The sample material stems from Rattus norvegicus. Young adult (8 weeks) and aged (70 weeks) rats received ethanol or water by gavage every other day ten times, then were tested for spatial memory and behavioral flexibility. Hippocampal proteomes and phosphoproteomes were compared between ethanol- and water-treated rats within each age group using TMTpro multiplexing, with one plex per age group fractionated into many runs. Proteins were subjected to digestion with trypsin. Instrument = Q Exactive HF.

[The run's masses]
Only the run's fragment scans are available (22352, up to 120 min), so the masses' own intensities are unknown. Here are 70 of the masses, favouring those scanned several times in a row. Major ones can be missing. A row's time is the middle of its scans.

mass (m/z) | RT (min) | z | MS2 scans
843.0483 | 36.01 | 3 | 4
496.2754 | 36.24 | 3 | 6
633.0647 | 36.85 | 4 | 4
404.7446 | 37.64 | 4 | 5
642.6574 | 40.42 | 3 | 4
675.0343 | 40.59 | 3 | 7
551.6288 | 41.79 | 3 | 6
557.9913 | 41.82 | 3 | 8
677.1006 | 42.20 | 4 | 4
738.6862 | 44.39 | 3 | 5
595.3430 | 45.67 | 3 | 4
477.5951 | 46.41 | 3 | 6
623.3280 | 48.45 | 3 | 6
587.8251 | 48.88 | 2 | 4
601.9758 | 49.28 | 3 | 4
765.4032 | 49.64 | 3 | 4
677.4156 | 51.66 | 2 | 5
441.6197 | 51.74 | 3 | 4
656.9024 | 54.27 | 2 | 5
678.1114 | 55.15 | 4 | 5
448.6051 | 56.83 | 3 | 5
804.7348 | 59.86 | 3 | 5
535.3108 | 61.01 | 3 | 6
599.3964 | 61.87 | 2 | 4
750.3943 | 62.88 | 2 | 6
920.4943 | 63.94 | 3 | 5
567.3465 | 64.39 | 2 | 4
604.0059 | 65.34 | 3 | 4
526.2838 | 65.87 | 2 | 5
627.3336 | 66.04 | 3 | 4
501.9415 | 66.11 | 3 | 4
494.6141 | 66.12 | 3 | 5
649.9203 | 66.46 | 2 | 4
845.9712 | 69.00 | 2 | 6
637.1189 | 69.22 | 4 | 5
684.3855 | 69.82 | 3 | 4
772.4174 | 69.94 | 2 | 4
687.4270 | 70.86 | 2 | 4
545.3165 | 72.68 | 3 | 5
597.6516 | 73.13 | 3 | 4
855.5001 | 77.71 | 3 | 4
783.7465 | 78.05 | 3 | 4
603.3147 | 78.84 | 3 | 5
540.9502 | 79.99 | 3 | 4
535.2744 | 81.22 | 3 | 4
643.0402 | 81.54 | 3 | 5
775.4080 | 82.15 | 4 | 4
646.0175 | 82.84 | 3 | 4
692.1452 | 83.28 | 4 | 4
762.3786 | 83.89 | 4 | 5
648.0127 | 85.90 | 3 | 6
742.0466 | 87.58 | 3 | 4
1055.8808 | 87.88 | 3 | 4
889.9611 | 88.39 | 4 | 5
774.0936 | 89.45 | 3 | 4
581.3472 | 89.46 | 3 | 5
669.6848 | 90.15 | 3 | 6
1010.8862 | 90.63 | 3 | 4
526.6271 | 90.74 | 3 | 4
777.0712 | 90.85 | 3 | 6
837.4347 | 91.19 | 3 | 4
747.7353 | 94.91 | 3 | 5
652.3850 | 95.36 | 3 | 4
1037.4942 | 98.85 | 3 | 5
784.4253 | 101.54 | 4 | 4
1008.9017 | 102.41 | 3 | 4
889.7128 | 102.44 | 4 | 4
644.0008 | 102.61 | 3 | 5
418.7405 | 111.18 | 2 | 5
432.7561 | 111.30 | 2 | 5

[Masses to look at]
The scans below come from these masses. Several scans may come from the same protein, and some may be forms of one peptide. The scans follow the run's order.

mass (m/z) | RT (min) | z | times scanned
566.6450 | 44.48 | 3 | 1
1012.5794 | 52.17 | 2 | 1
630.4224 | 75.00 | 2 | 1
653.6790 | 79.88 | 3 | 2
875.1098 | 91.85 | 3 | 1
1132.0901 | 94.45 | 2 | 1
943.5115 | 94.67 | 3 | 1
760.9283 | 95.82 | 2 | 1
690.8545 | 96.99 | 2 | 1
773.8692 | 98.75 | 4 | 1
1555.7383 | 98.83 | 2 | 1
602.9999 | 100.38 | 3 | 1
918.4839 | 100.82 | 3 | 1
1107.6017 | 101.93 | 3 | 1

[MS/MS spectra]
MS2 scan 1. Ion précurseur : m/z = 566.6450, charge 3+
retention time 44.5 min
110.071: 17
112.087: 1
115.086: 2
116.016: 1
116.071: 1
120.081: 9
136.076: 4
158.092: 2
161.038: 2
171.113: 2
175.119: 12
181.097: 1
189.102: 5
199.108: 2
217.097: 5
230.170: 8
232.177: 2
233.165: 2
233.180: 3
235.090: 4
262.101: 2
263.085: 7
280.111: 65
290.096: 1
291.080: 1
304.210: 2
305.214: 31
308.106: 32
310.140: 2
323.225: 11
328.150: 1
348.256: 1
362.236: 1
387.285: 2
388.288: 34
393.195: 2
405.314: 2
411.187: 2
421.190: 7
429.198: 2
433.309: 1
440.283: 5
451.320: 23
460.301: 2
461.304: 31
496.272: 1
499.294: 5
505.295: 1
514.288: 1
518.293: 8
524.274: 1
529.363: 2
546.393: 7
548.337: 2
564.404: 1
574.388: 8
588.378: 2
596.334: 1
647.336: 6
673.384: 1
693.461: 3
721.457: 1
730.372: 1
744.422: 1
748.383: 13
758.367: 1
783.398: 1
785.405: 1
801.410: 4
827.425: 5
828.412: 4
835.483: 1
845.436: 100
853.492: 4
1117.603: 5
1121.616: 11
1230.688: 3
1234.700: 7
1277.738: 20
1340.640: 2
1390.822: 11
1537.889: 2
Assignments:
y1 +R	175.119
y4 +TLE	518.293
y5 +E	647.336
y6 +T	748.383
y7 +P	845.436
y8 +K(tmtpro)	1277.738
y9 +I	1390.822
y10 +F	1537.889
b2 +C(cam)F	308.106
b3 +I	421.190
b4 +K(tmtpro)	853.492
y1-NH3	158.092
y6-H2O	730.372
y7-H2O	827.425
y7-NH3	828.412
b2-H2O	290.096
b4-H2O	835.483
a2	280.111
a3	393.195
internal PT-CO	171.113
internal PT-H2O	181.097
internal PT	199.108
internal PTE-H2O	310.140
internal PTE	328.150
internal PTET	429.198
internal IK(tmtpro)	546.393
internal FIK(tmtpro)	693.461
immonium R-NH3	112.087
immonium F	120.081
whole tag	305.214
Best match: C(cam)FIK(tmtpro)PTETLER - confident
Protein: C-type lectin domain containing 16A (Clec16a, A0A8I5ZW56)

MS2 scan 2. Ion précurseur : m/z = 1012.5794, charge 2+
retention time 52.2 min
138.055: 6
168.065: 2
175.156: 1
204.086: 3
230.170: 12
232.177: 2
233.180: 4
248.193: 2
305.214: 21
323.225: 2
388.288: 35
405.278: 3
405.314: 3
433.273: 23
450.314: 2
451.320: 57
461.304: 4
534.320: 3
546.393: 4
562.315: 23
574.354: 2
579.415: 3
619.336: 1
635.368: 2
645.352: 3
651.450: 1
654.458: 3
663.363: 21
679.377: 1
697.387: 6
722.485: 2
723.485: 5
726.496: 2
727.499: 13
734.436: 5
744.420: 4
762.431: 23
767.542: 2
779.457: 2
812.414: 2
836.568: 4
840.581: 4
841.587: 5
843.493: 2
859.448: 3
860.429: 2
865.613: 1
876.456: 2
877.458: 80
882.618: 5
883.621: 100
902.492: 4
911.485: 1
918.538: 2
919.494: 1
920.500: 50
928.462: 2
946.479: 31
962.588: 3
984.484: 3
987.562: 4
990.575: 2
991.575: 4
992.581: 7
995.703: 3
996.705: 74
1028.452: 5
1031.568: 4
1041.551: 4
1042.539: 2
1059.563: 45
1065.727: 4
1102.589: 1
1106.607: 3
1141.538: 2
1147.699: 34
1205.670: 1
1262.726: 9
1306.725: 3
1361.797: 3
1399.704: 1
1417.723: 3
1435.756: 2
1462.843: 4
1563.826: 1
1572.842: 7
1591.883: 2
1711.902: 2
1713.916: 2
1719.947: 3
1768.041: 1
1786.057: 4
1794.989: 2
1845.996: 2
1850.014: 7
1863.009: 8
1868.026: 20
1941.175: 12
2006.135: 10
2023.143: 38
Assignments:
y1 +K(tmtpro)	451.320
y2 +K(tmtpro)	883.621
y3 +L	996.705
y4 +C(triox)	1147.699
y4++	574.354
y5 +D	1262.726
y6 +V	1361.797
y7 +T	1462.843
y8 +E	1591.883
b1 +(tmtpro)-Q	433.273
b2 +E	562.315
b3 +T	663.363
b4 +V	762.431
b5 +D	877.458
b6 +C(triox)	1028.452
b7 +L	1141.538
y2-H2O	865.613
b3-H2O	645.352
b4-H2O	744.420
b5-H2O	859.448
b5-NH3	860.429
a1	405.278
a2	534.320
a3	635.368
a4	734.436
internal LK(tmtpro)	546.393
internal C(triox)LK(tmtpro)	697.387
internal DC(triox)LK(tmtpro)	812.414
whole tag	305.214
Best match: (tmtpro)-QETVDC(triox)LK(tmtpro)K(tmtpro) - probable
Protein: Calcium/calmodulin-dependent protein kinase type II subunit alpha (Camk2a, P11275) (or a close relative)

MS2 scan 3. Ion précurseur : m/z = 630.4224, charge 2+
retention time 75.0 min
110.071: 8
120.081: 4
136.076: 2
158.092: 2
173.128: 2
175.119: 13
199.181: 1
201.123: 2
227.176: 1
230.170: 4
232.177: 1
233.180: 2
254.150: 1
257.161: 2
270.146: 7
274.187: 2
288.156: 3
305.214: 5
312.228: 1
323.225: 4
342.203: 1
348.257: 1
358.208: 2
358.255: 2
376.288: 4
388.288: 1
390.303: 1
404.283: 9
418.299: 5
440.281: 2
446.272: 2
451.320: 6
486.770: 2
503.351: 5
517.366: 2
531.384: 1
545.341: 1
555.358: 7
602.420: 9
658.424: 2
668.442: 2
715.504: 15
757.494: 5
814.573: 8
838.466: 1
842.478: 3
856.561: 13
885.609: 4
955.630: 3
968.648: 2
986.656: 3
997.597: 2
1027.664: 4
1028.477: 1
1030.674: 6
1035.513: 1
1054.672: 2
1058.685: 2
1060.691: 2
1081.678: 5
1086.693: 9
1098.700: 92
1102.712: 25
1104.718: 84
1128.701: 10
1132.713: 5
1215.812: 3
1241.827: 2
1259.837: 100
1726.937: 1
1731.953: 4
Assignments:
y1 +R	175.119
y2 +V	274.187
y4 +AT	446.272
y5 +V	545.341
y6 +L	658.424
y7 +V	757.494
y8 +V	856.561
b1 +(tmtpro)-V	404.283
b2 +V	503.351
b3 +V	602.420
b4 +L	715.504
b5 +V	814.573
b6 +A	885.609
b7 +T	986.656
y1-NH3	158.092
y2-NH3	257.161
y3-NH3	358.208
b7-H2O	968.648
a1	376.288
prec	1259.837
whole tag	305.214
Best match: (tmtpro)-VVVLVATVR - confident
Protein: Monofunctional C1-tetrahydrofolate synthase, mitochondrial (Mthfd1l, B2GUZ3)

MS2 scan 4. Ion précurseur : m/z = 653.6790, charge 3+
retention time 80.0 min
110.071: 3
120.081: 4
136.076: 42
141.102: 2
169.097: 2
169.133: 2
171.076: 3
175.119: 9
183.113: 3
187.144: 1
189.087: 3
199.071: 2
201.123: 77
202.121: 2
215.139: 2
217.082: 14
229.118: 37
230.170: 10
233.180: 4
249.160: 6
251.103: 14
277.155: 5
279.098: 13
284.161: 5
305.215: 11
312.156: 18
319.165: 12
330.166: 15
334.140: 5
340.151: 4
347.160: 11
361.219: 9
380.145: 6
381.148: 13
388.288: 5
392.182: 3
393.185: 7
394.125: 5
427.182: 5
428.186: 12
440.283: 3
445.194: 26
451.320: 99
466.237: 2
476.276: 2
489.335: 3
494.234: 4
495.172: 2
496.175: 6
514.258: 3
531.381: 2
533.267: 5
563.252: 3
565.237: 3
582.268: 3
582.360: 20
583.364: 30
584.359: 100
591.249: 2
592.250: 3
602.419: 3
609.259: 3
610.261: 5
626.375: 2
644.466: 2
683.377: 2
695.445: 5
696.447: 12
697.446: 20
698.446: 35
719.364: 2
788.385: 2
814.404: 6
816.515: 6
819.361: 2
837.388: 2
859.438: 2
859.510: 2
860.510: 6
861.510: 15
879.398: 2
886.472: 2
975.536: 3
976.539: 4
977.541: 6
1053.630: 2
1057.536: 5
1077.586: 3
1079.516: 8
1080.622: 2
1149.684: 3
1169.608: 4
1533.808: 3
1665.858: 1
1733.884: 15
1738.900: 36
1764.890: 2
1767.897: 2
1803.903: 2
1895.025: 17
Assignments: no assignments
Best match: none found

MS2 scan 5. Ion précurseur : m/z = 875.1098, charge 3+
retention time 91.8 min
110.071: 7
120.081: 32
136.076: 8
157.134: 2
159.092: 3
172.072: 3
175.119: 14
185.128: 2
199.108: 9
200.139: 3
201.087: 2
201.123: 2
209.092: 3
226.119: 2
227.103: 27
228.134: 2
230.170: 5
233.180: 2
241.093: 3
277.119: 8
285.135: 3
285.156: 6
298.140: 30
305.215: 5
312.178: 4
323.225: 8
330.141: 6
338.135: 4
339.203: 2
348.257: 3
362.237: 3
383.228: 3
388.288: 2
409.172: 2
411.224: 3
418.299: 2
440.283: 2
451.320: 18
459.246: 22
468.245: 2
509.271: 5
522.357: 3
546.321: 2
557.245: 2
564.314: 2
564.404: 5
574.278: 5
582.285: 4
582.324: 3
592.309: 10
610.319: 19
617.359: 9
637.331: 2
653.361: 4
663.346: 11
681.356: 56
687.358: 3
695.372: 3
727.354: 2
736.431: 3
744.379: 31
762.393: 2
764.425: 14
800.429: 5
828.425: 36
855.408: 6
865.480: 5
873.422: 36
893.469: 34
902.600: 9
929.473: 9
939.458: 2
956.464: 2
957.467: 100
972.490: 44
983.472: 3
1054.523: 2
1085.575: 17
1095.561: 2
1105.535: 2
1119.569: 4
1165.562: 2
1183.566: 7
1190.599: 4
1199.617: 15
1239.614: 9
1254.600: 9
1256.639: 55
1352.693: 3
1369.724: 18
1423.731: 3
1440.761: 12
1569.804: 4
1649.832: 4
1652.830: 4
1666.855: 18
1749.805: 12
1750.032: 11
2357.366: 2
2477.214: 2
Assignments:
y1 +R	175.119
y2 +H	312.178
y3 +F	459.246
y4 +D	574.278
y5 +L	687.358
y6 +G	744.379
y7 +E	873.422
y8 +V	972.490
y9 +L	1085.575
y10 +N	1199.617
y11 +G	1256.639
y12 +L	1369.724
y13 +A	1440.761
y14 +E	1569.804
y15 +P	1666.855
b1 +(tmtpro)-G	362.237
b2 +M(ox)	509.271
b3 +T	610.319
b4 +A	681.356
b5 +F	828.425
b6 +E	957.467
b7 +P	1054.523
b8 +E	1183.566
b9 +A	1254.600
y4-NH3	557.245
y6-NH3	727.354
y7-H2O	855.408
y11-NH3	1239.614
y12-NH3	1352.693
y13-NH3	1423.731
y15-NH3	1649.832
b3-CH4SO	546.321
b3-H2O	592.309
b4-CH4SO	617.359
b4-H2O	663.346
b5-CH4SO	764.425
b6-CH4SO	893.469
b6-H2O	939.458
b8-CH4SO	1119.569
b8-H2O	1165.562
b9-CH4SO	1190.599
a3	582.324
a4	653.361
a5	800.429
a6	929.473
internal AL-CO	157.134
internal GN	172.072
internal AL	185.128
internal EP-CO	199.108
internal NL-CO	200.139
internal EA	201.087
internal EP-H2O	209.092
internal EP	227.103
internal NL	228.134
internal FE	277.119
internal FH	285.135
internal LGN	285.156
internal PEA	298.140
internal PEAL	411.224
internal PEALG	468.245
internal PEALGN	582.285
immonium H	110.071
immonium F	120.081
whole tag	305.215
Best match: (tmtpro)-GM(ox)TAFEPEALGNLVEGLDFHR - confident
Protein: Calcium/calmodulin-dependent protein kinase type II subunit alpha (Camk2a, P11275)

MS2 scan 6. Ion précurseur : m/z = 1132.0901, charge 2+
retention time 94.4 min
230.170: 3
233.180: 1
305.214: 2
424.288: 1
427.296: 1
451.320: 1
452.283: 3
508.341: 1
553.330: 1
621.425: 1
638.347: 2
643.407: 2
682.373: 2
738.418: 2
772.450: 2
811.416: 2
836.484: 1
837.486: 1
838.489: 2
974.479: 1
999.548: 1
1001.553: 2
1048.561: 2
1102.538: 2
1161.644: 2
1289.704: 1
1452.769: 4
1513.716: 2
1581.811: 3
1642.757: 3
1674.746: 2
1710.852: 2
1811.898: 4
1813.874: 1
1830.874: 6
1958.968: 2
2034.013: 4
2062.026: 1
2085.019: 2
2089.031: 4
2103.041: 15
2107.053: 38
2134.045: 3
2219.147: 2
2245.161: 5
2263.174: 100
Assignments:
y1 +K(tmtpro)	451.320
y2 +G	508.341
y3 +L	621.425
y6 +FE(na)E	1048.561
y7 +L	1161.644
y8 +Q	1289.704
y9 +Y	1452.769
y10 +E	1581.811
y11 +E	1710.852
y12 +T	1811.898
b1 +(tmtpro)-F	452.283
b2 +T	553.330
b3 +E	682.373
b4 +E	811.416
b5 +Y	974.479
b6 +Q	1102.538
b9 +LFE(na)	1513.716
b10 +E	1642.757
a1	424.288
prec	2263.174
whole tag	305.214
Best match: (tmtpro)-FTEEYQLFEELGK(tmtpro) and a sodium ion in place of a proton (+21.982 Da), position not fixed by the fragments - probable
Protein: Calcium/calmodulin-dependent protein kinase type II subunit alpha (Camk2a, P11275)

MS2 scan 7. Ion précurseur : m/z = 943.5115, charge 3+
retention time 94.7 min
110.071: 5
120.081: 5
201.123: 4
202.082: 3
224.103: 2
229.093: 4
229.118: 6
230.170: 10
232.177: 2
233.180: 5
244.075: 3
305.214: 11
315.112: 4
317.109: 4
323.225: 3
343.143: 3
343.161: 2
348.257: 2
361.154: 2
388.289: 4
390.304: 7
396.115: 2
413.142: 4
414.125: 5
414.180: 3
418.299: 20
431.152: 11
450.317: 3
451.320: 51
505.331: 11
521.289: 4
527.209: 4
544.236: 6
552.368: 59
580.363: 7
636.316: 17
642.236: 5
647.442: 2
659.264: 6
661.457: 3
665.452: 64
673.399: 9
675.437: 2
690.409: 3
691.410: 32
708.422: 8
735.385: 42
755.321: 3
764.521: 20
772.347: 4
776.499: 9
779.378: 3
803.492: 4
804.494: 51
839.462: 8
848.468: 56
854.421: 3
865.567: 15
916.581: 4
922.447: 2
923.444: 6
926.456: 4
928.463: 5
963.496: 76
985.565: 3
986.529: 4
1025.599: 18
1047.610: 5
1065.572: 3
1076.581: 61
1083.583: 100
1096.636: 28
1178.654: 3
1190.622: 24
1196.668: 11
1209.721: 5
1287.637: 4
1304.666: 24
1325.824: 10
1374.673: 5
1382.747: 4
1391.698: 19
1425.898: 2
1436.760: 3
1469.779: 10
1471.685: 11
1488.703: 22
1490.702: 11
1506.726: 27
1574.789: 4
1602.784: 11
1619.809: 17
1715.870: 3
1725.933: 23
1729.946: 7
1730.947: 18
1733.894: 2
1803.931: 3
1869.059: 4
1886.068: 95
Assignments:
y1 +K(tmtpro)	451.320
y2 +T	552.368
y3 +I	665.452
y4 +V	764.521
y5 +T	865.567
y6 +C(cam)	1025.599
y7 +A	1096.636
y8 +I	1209.721
b2 +(tmtpro)-TD	521.289
b3 +D	636.316
b4 +V	735.385
b5 +L	848.468
b6 +D	963.496
b7 +L	1076.581
b8 +N	1190.622
b9 +N	1304.666
b10 +S	1391.698
b11 +D	1506.726
b12 +L	1619.809
b14 +IA	1803.931
y3-H2O	647.442
b9-NH3	1287.637
b10-NH3	1374.673
b11-H2O	1488.703
b12-NH3	1602.784
b13-NH3	1715.870
internal TV	201.123
internal NS	202.082
internal NN	229.093
internal LD	229.118
internal NSD	317.109
internal C(cam)TV-H2O	343.143
internal DLN	343.161
internal C(cam)TV	361.154
internal NNSD	431.152
whole tag	305.214
Best match: (tmtpro)-TDDVLDLNNSDLIAC(cam)TVITK(tmtpro) - confident
Protein: C-type lectin domain containing 16A (Clec16a, A0A8I5ZW56)
Probable co-eluting peptide: (tmtpro)-ISWIPFMQEK(tmtpro)/2 at m/z 944.04, with b2 505.331, y2 580.363, b3 691.410, y3 708.422, b4 804.494, y4 839.462, y5 986.529, y6 1083.583, y7 1196.668, y8 1382.747, b9 1436.760, y9 1469.779

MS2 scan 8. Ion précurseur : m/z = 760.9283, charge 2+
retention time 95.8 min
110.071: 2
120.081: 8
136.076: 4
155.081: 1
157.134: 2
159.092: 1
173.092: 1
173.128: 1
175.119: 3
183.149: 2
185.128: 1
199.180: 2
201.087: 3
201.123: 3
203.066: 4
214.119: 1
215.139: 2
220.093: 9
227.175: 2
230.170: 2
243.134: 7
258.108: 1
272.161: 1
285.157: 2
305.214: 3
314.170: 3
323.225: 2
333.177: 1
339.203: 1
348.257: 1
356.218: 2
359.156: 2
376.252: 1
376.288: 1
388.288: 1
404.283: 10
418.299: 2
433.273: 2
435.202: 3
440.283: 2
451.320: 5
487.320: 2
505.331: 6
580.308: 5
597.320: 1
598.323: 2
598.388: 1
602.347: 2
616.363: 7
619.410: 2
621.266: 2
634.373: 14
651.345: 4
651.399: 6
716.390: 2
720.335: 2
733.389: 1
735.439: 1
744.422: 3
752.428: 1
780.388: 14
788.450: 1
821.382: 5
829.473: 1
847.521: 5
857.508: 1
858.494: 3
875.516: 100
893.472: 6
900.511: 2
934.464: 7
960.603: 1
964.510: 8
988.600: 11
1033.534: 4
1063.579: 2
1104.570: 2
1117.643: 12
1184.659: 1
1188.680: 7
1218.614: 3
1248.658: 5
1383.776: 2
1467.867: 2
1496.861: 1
Assignments:
y2 +SN	220.093
y3 +I	333.177
b1 +(tmtpro)-V	404.283
b2 +T	505.331
b3 +E	634.373
b5 +QL	875.516
b6 +I	988.600
b7 +E	1117.643
b8 +A	1188.680
y2-NH3	203.066
b2-H2O	487.320
b3-H2O	616.363
b4-H2O	744.422
b5-H2O	857.508
b5-NH3	858.494
a1	376.288
a5	847.521
a6	960.603
internal AI-CO	157.134
internal EA-CO	173.092
internal IS-CO	173.128
internal AI	185.128
internal LI-CO	199.180
internal EA	201.087
internal IS	201.123
internal IE-CO	215.139
internal LI	227.175
internal IE	243.134
internal EQ	258.108
internal AIS	272.161
internal IEA	314.170
internal LIE	356.218
internal TEQ	359.156
whole tag	305.214
Best match: (tmtpro)-VTEQLIEAISN - confident
Protein: Calcium/calmodulin-dependent protein kinase type II subunit alpha (Camk2a, P11275)

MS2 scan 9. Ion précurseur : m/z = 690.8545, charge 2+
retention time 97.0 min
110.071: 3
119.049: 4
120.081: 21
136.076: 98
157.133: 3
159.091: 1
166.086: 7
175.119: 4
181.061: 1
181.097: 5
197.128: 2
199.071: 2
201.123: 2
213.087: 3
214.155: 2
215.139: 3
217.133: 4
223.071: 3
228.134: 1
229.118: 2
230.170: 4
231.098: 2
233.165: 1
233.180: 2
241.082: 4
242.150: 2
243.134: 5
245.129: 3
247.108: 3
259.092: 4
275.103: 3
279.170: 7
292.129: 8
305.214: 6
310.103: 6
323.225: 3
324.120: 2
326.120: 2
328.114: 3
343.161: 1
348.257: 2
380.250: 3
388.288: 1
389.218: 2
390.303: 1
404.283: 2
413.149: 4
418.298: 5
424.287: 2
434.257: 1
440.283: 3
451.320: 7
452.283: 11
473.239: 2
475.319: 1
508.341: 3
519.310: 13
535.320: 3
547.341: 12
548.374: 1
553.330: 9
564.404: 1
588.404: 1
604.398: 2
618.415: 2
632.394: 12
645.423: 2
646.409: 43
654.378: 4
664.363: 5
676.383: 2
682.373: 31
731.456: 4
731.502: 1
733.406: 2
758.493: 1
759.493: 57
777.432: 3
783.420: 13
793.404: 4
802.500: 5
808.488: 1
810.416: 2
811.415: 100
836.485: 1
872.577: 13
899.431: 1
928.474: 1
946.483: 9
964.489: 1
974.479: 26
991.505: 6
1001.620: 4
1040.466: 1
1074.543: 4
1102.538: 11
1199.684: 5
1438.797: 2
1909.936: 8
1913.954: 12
Relative to scan 6, this peptide measures about 882.47 Da lighter. Shared peaks include that scan's b1, b2, b3, b4, b5 and b6. Shifted by that mass: that scan's y6 to 166.086 (y1 here), y7 to 279.170 (y2 here).
Assignments:
y1 +F	166.086
y2 +L	279.170
b1 +(tmtpro)-F	452.283
b2 +T	553.330
b3 +E	682.373
b4 +E	811.415
b5 +Y	974.479
b6 +Q	1102.538
y3-H2O	389.218
b2-H2O	535.320
b3-H2O	664.363
b4-H2O	793.404
a1	424.287
a3	654.378
a4	783.420
a5	946.483
a6	1074.543
internal TE-H2O	213.087
internal QL-CO	214.155
internal TE	231.098
internal EE-H2O	241.082
internal QL	242.150
internal EE	259.092
internal YQ	292.129
immonium F	120.081
immonium Y	136.076
whole tag	305.214
Best match: (tmtpro)-FTEEYQLF - confident
Protein: Calcium/calmodulin-dependent protein kinase type II subunit alpha (Camk2a, P11275)

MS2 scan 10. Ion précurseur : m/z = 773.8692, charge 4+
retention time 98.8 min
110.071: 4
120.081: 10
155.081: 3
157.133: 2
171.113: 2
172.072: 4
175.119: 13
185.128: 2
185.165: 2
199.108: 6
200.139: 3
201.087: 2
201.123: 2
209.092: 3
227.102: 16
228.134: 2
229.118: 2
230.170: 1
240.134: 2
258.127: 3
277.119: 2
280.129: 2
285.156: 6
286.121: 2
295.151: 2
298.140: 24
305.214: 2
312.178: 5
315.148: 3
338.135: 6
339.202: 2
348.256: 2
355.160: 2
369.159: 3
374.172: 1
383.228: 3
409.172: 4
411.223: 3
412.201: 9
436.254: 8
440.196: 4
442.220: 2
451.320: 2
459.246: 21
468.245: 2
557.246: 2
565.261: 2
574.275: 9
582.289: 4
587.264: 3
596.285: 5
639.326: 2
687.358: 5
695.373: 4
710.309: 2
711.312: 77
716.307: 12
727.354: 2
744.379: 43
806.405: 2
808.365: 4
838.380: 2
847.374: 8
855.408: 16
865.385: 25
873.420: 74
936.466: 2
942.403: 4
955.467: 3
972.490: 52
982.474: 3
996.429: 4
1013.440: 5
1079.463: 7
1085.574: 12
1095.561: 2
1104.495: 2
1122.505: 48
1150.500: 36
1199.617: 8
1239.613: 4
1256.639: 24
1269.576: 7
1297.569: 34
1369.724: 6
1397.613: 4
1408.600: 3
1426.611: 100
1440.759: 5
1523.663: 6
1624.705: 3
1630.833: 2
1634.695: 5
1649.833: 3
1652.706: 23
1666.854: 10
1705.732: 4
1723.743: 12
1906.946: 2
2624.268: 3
Compared with scan 5, this peptide measures about 469.14 Da heavier. Recurring here: that scan's y7, y8, y9, y10, y11, y12, y13 and y15. Moved by the same mass: that scan's b3 to 1079.463 (b7 here), b4 to 1150.500 (b8 here), b5 to 1297.569 (b9 here), b6 to 1426.611 (b10 here), b7 to 1523.663 (b11 here).
Assignments:
y1 +R	175.119
y2 +H	312.178
y3 +F	459.246
y4 +D	574.275
y5 +L	687.358
y6 +G	744.379
y7 +E	873.420
y8 +V	972.490
y9 +L	1085.574
y10 +N	1199.617
y11 +G	1256.639
y12 +L	1369.724
y13 +A	1440.759
y15 +PE	1666.854
b1 +(tmtpro)-M	436.254
b2 +C(cam)	596.285
b3 +D	711.312
b4 +P	808.365
b5 +G	865.385
b6 +M	996.429
b7 +T(-h2o)	1079.463
b8 +A	1150.500
b9 +F	1297.569
b10 +E	1426.611
b11 +P	1523.663
b12 +E	1652.706
b13 +A	1723.743
y2-NH3	295.151
y3-NH3	442.220
y4-NH3	557.246
y6-NH3	727.354
y7-H2O	855.408
y8-NH3	955.467
y11-NH3	1239.613
y15-NH3	1649.833
b5-H2O	847.374
b10-H2O	1408.600
b12-H2O	1634.695
b13-H2O	1705.732
a8	1122.505
a9	1269.576
a12	1624.705
internal PG	155.081
internal AL-CO	157.133
internal LG	171.113
internal GN	172.072
internal AL	185.128
internal EP-CO	199.108
internal NL-CO	200.139
internal EA	201.087
internal VE-CO	201.123
internal EP-H2O	209.092
internal EP	227.102
internal NL	228.134
internal VE	229.118
internal FE	277.119
internal PEA-H2O	280.129
internal LGN	285.156
internal PGM	286.121
internal PEA	298.140
internal PGMT(-h2o)	369.159
internal FEP	374.172
internal PEAL	411.223
internal PGMT(-h2o)A	440.196
internal PEALG	468.245
internal PEALGN	582.289
internal PGMT(-h2o)AF	587.264
immonium H	110.071
immonium F	120.081
whole tag	305.214
Best match: (tmtpro)-MC(cam)DPGMT(-h2o)AFEPEALGNLVEGLDFHR - probable
Protein: Calcium/calmodulin-dependent protein kinase type II subunit alpha (Camk2a, P11275)

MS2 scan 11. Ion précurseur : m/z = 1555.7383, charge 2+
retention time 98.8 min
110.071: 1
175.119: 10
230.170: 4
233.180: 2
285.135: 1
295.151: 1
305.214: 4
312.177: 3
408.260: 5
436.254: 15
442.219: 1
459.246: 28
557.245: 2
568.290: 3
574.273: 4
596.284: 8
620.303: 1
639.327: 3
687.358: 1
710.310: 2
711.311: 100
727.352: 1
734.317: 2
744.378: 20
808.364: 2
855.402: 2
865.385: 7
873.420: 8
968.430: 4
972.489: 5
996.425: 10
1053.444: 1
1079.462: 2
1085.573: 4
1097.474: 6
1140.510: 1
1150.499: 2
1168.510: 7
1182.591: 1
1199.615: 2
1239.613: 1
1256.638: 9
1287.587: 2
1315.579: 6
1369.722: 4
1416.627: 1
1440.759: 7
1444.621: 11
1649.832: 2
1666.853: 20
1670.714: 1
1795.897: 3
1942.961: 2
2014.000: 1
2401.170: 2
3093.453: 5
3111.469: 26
Relative to scan 10, the neutral mass is about 18.01 Da heavier. Recurring here: scan 10's y7, y8, y9, y10, y11, y12, y13 and y15. Moved by the same mass: scan 10's b7 to 1097.474, b8 to 1168.510, b9 to 1315.579, b10 to 1444.621, b12 to 1670.714.
Assignments:
y1 +R	175.119
y2 +H	312.177
y3 +F	459.246
y4 +D	574.273
y5 +L	687.358
y6 +G	744.378
y7 +E	873.420
y8 +V	972.489
y9 +L	1085.573
y10 +N	1199.615
y11 +G	1256.638
y12 +L	1369.722
y13 +A	1440.759
y15 +PE	1666.853
y16 +E	1795.897
y17 +F	1942.961
y18 +A	2014.000
b1 +(tmtpro)-M	436.254
b2 +C(cam)	596.284
b3 +D	711.311
b4 +P	808.364
b5 +G	865.385
b6 +M	996.425
b7 +T	1097.474
b8 +A	1168.510
b9 +F	1315.579
b10 +E	1444.621
b12 +PE	1670.714
y2-NH3	295.151
y3-NH3	442.219
y4-NH3	557.245
y6-NH3	727.352
y7-H2O	855.402
y10-NH3	1182.591
y11-NH3	1239.613
y15-NH3	1649.832
b7-H2O	1079.462
b8-H2O	1150.499
a1	408.260
a2	568.290
a6	968.430
a8	1140.510
a9	1287.587
a10	1416.627
internal FH	285.135
immonium H	110.071
whole tag	305.214
Best match: (tmtpro)-MC(cam)DPGMTAFEPEALGNLVEGLDFHR - confident
Protein: Calcium/calmodulin-dependent protein kinase type II subunit alpha (Camk2a, P11275)

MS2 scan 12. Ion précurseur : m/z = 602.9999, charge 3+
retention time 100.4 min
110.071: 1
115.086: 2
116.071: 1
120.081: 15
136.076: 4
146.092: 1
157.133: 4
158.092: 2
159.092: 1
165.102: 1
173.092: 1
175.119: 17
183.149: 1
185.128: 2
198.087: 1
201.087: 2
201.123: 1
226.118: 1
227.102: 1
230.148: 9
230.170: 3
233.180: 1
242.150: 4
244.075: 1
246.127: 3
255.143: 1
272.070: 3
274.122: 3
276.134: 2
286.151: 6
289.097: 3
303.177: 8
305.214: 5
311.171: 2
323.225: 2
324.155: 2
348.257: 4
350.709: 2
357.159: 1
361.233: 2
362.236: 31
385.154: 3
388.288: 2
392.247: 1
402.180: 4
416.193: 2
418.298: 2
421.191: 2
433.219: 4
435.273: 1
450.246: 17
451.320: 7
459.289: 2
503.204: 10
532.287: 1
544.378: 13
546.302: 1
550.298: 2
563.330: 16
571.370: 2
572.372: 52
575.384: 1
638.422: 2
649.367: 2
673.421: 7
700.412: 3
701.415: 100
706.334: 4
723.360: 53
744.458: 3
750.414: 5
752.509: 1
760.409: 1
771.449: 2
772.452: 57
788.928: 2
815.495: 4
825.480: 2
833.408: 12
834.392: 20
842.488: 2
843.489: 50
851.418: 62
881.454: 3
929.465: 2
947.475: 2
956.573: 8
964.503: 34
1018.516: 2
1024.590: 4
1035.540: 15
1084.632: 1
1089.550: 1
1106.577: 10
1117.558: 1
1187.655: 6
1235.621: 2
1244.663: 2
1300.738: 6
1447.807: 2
Assignments:
y1 +R	175.119
y2 +Q	303.177
y3 +F	450.246
y4 +L	563.330
y5 +C(cam)	723.360
y6 +Q	851.418
y7 +L	964.503
y8 +A	1035.540
y9 +A	1106.577
y10 +E	1235.621
b1 +(tmtpro)-G	362.236
b2 +P	459.289
b3 +L	572.372
b4 +E	701.415
b5 +A	772.452
b6 +A	843.489
b7 +L	956.573
b8 +Q	1084.632
b9 +C(cam)	1244.663
y1-NH3	158.092
y2-NH3	286.151
y3-NH3	433.219
y4-NH3	546.302
y5-NH3	706.334
y6-NH3	834.392
y7-NH3	947.475
y8-NH3	1018.516
y9-NH3	1089.550
b6-H2O	825.480
a3	544.378
a4	673.421
a5	744.458
a6	815.495
internal AL-CO	157.133
internal EA-CO	173.092
internal AL	185.128
internal EA	201.087
internal LQ	242.150
internal C(cam)L-CO	246.127
internal C(cam)L	274.122
internal FQ	276.134
internal QC(cam)	289.097
internal LQC(cam)	402.180
internal C(cam)LF	421.191
immonium F	120.081
whole tag	305.214
Best match: (tmtpro)-GPLEAALQC(cam)LFQR - confident
Protein: Monofunctional C1-tetrahydrofolate synthase, mitochondrial (Mthfd1l, B2GUZ3)

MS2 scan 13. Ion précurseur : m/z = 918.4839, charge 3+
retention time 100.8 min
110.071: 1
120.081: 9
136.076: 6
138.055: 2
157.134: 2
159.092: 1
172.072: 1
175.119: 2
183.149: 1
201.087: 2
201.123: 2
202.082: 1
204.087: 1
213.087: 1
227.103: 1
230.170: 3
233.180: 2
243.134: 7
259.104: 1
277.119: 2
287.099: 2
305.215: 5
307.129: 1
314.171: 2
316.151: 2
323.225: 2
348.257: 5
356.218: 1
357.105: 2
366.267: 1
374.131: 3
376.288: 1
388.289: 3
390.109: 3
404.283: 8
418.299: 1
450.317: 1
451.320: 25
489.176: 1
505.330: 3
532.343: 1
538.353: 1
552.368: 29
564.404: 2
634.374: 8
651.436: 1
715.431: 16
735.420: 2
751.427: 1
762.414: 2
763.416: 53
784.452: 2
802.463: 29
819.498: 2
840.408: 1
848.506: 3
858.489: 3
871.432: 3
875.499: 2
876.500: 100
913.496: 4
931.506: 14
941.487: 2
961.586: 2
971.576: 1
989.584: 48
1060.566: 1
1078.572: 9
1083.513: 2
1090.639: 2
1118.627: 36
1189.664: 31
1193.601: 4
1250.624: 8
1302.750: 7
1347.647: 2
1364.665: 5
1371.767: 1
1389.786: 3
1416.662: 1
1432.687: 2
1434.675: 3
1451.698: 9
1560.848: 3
Compared with scan 8, the neutral mass is about 1232.59 Da heavier. The peaks in common include scan 8's b1, b2 and b3.
Assignments:
y1 +K(tmtpro)	451.320
y2 +T	552.368
y3 +Y	715.431
y4 +S	802.463
y5 +E	931.506
y6 +F	1078.572
y7 +D	1193.601
y8 +G	1250.624
y9 +N	1364.665
y10 +S	1451.698
b1 +(tmtpro)-V	404.283
b2 +T	505.330
b3 +E	634.374
b4 +Q(deam)	763.416
b5 +L	876.500
b6 +I	989.584
b7 +E	1118.627
b8 +A	1189.664
b9 +I	1302.750
b10 +S	1389.786
b12 +NG	1560.848
y4-H2O	784.452
y5-H2O	913.496
y6-H2O	1060.566
y9-NH3	1347.647
y10-NH3	1434.675
b5-H2O	858.489
b6-H2O	971.576
b10-H2O	1371.767
a1	376.288
a4	735.420
a5	848.506
a6	961.586
a7	1090.639
internal NG	172.072
internal EA	201.087
internal IS	201.123
internal SN	202.082
internal Q(deam)L	243.134
internal SNG	259.104
internal FE	277.119
internal NGD	287.099
internal IEA	314.171
internal Q(deam)LI	356.218
internal SNGD	374.131
immonium F	120.081
immonium Y	136.076
whole tag	305.215
Best match: (tmtpro)-VTEQ(deam)LIEAISNGDFESYTK(tmtpro) - confident
Protein: Calcium/calmodulin-dependent protein kinase type II subunit alpha (Camk2a, P11275)

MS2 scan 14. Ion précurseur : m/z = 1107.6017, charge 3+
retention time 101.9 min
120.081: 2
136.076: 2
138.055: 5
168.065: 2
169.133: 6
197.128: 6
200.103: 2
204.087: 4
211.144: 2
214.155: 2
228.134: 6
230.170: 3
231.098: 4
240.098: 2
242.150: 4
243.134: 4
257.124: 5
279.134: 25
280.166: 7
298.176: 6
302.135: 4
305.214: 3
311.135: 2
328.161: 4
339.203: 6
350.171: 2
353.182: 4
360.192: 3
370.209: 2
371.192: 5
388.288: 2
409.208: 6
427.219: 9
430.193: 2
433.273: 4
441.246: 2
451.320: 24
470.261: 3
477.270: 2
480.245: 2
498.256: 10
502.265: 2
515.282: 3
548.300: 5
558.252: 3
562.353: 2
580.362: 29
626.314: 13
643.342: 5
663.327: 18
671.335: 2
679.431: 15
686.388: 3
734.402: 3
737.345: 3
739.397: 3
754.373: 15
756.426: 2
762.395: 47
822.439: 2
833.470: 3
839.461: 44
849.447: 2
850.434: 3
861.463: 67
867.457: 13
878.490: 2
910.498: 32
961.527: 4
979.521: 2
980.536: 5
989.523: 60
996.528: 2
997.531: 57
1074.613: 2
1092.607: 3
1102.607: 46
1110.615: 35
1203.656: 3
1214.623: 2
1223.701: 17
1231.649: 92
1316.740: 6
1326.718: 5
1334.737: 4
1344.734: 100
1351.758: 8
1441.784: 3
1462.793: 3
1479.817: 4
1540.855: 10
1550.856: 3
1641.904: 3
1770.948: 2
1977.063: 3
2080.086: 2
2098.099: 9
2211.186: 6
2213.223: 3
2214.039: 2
Assignments:
y1 +K(tmtpro)	451.320
y2 +E	580.362
y3 +V	679.431
y4 +C(cam)	839.461
y5 +A	910.498
y6 +S	997.531
y7 +L	1110.615
y8 +L	1223.701
y9 +Q	1351.758
y10 +Q	1479.817
y11 +A	1550.856
y15	1977.063
b1 +(tmtpro)-Q	433.273
b2 +D	548.300
b3 +D	663.327
b4 +V	762.395
b5 +V	861.463
b6 +Q	989.523
b7 +L	1102.607
b8 +E	1231.649
b9 +L	1344.734
b10 +P	1441.784
b11 +V	1540.855
b12 +T	1641.904
b13 +E	1770.948
b16 +AQQ	2098.099
b17 +L	2211.186
y2-H2O	562.353
y4-NH3	822.439
y6-H2O	979.521
y7-H2O	1092.607
y9-NH3	1334.737
y10-NH3	1462.793
b8-NH3	1214.623
b9-H2O	1326.718
b16-H2O	2080.086
a4	734.402
a5	833.470
a6	961.527
a7	1074.613
a8	1203.656
a9	1316.740
internal PV-CO	169.133
internal PV	197.128
internal AQ	200.103
internal LP	211.144
internal QL-CO	214.155
internal VQ	228.134
internal TE	231.098
internal QL	242.150
internal LE	243.134
internal QQ	257.124
internal PVT-H2O	280.166
internal PVT	298.176
internal TEA	302.135
internal AQQ	328.161
internal QLE-H2O	353.182
internal QQL	370.209
internal QLE	371.192
internal PVTE	427.219
internal TEAQ	430.193
internal AQQL	441.246
internal VQLE	470.261
internal PVTEA	498.256
internal PVTEAQ	626.314
whole tag	305.214
Best match: (tmtpro)-QDDVVQLELPVTEAQQLLSAC(cam)VEK(tmtpro) - confident
Protein: Dual E2 ubiquitin-conjugating enzyme/E3 ubiquitin-protein ligase BIRC6 (Birc6, A0A0G2JZ53)

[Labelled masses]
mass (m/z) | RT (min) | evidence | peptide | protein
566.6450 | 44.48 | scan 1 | C(cam)FIK(tmtpro)PTETLER | Clec16a
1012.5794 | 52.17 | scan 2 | (tmtpro)-QETVDC(triox)LK(tmtpro)K(tmtpro) | Camk2a (or a close relative)
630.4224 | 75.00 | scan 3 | (tmtpro)-VVVLVATVR | Mthfd1l
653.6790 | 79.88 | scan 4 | no label | -
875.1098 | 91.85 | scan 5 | (tmtpro)-GM(ox)TAFEPEALGNLVEGLDFHR | Camk2a
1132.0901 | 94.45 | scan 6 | (tmtpro)-FTEEYQLFEELGK(tmtpro) with a sodium ion in place of a proton (+21.982 Da); the site is not settled | Camk2a
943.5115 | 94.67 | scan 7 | (tmtpro)-TDDVLDLNNSDLIAC(cam)TVITK(tmtpro) | Clec16a
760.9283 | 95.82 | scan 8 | (tmtpro)-VTEQLIEAISN | Camk2a
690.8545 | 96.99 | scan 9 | (tmtpro)-FTEEYQLF | Camk2a
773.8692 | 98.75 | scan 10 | (tmtpro)-MC(cam)DPGMT(-h2o)AFEPEALGNLVEGLDFHR | Camk2a
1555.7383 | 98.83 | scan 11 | (tmtpro)-MC(cam)DPGMTAFEPEALGNLVEGLDFHR | Camk2a
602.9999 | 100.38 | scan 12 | (tmtpro)-GPLEAALQC(cam)LFQR | Mthfd1l
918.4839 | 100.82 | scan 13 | (tmtpro)-VTEQ(deam)LIEAISNGDFESYTK(tmtpro) | Camk2a
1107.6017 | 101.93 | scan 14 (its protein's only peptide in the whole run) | (tmtpro)-QDDVVQLELPVTEAQQLLSAC(cam)VEK(tmtpro) | Birc6 (rests on one peptide)

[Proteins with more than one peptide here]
- Scans 1 and 7: 2 peptides of C-type lectin domain containing 16A (Clec16a, A0A8I5ZW56). These scans cover residues 362-372 and 709-728 of its 1060 residues.
- Scans 2, 5, 6, 8, 9, 10, 11 and 13: 7 peptides of Calcium/calmodulin-dependent protein kinase type II subunit alpha (Camk2a, P11275). These scans cover residues 9-21, 284-292 and 353-396 of its 478 residues. 1 of the peptides could also come from a close relative.
- Scans 3 and 12: 2 peptides of Monofunctional C1-tetrahydrofolate synthase, mitochondrial (Mthfd1l, B2GUZ3). These scans cover residues 229-241 and 736-744 of its 977 residues.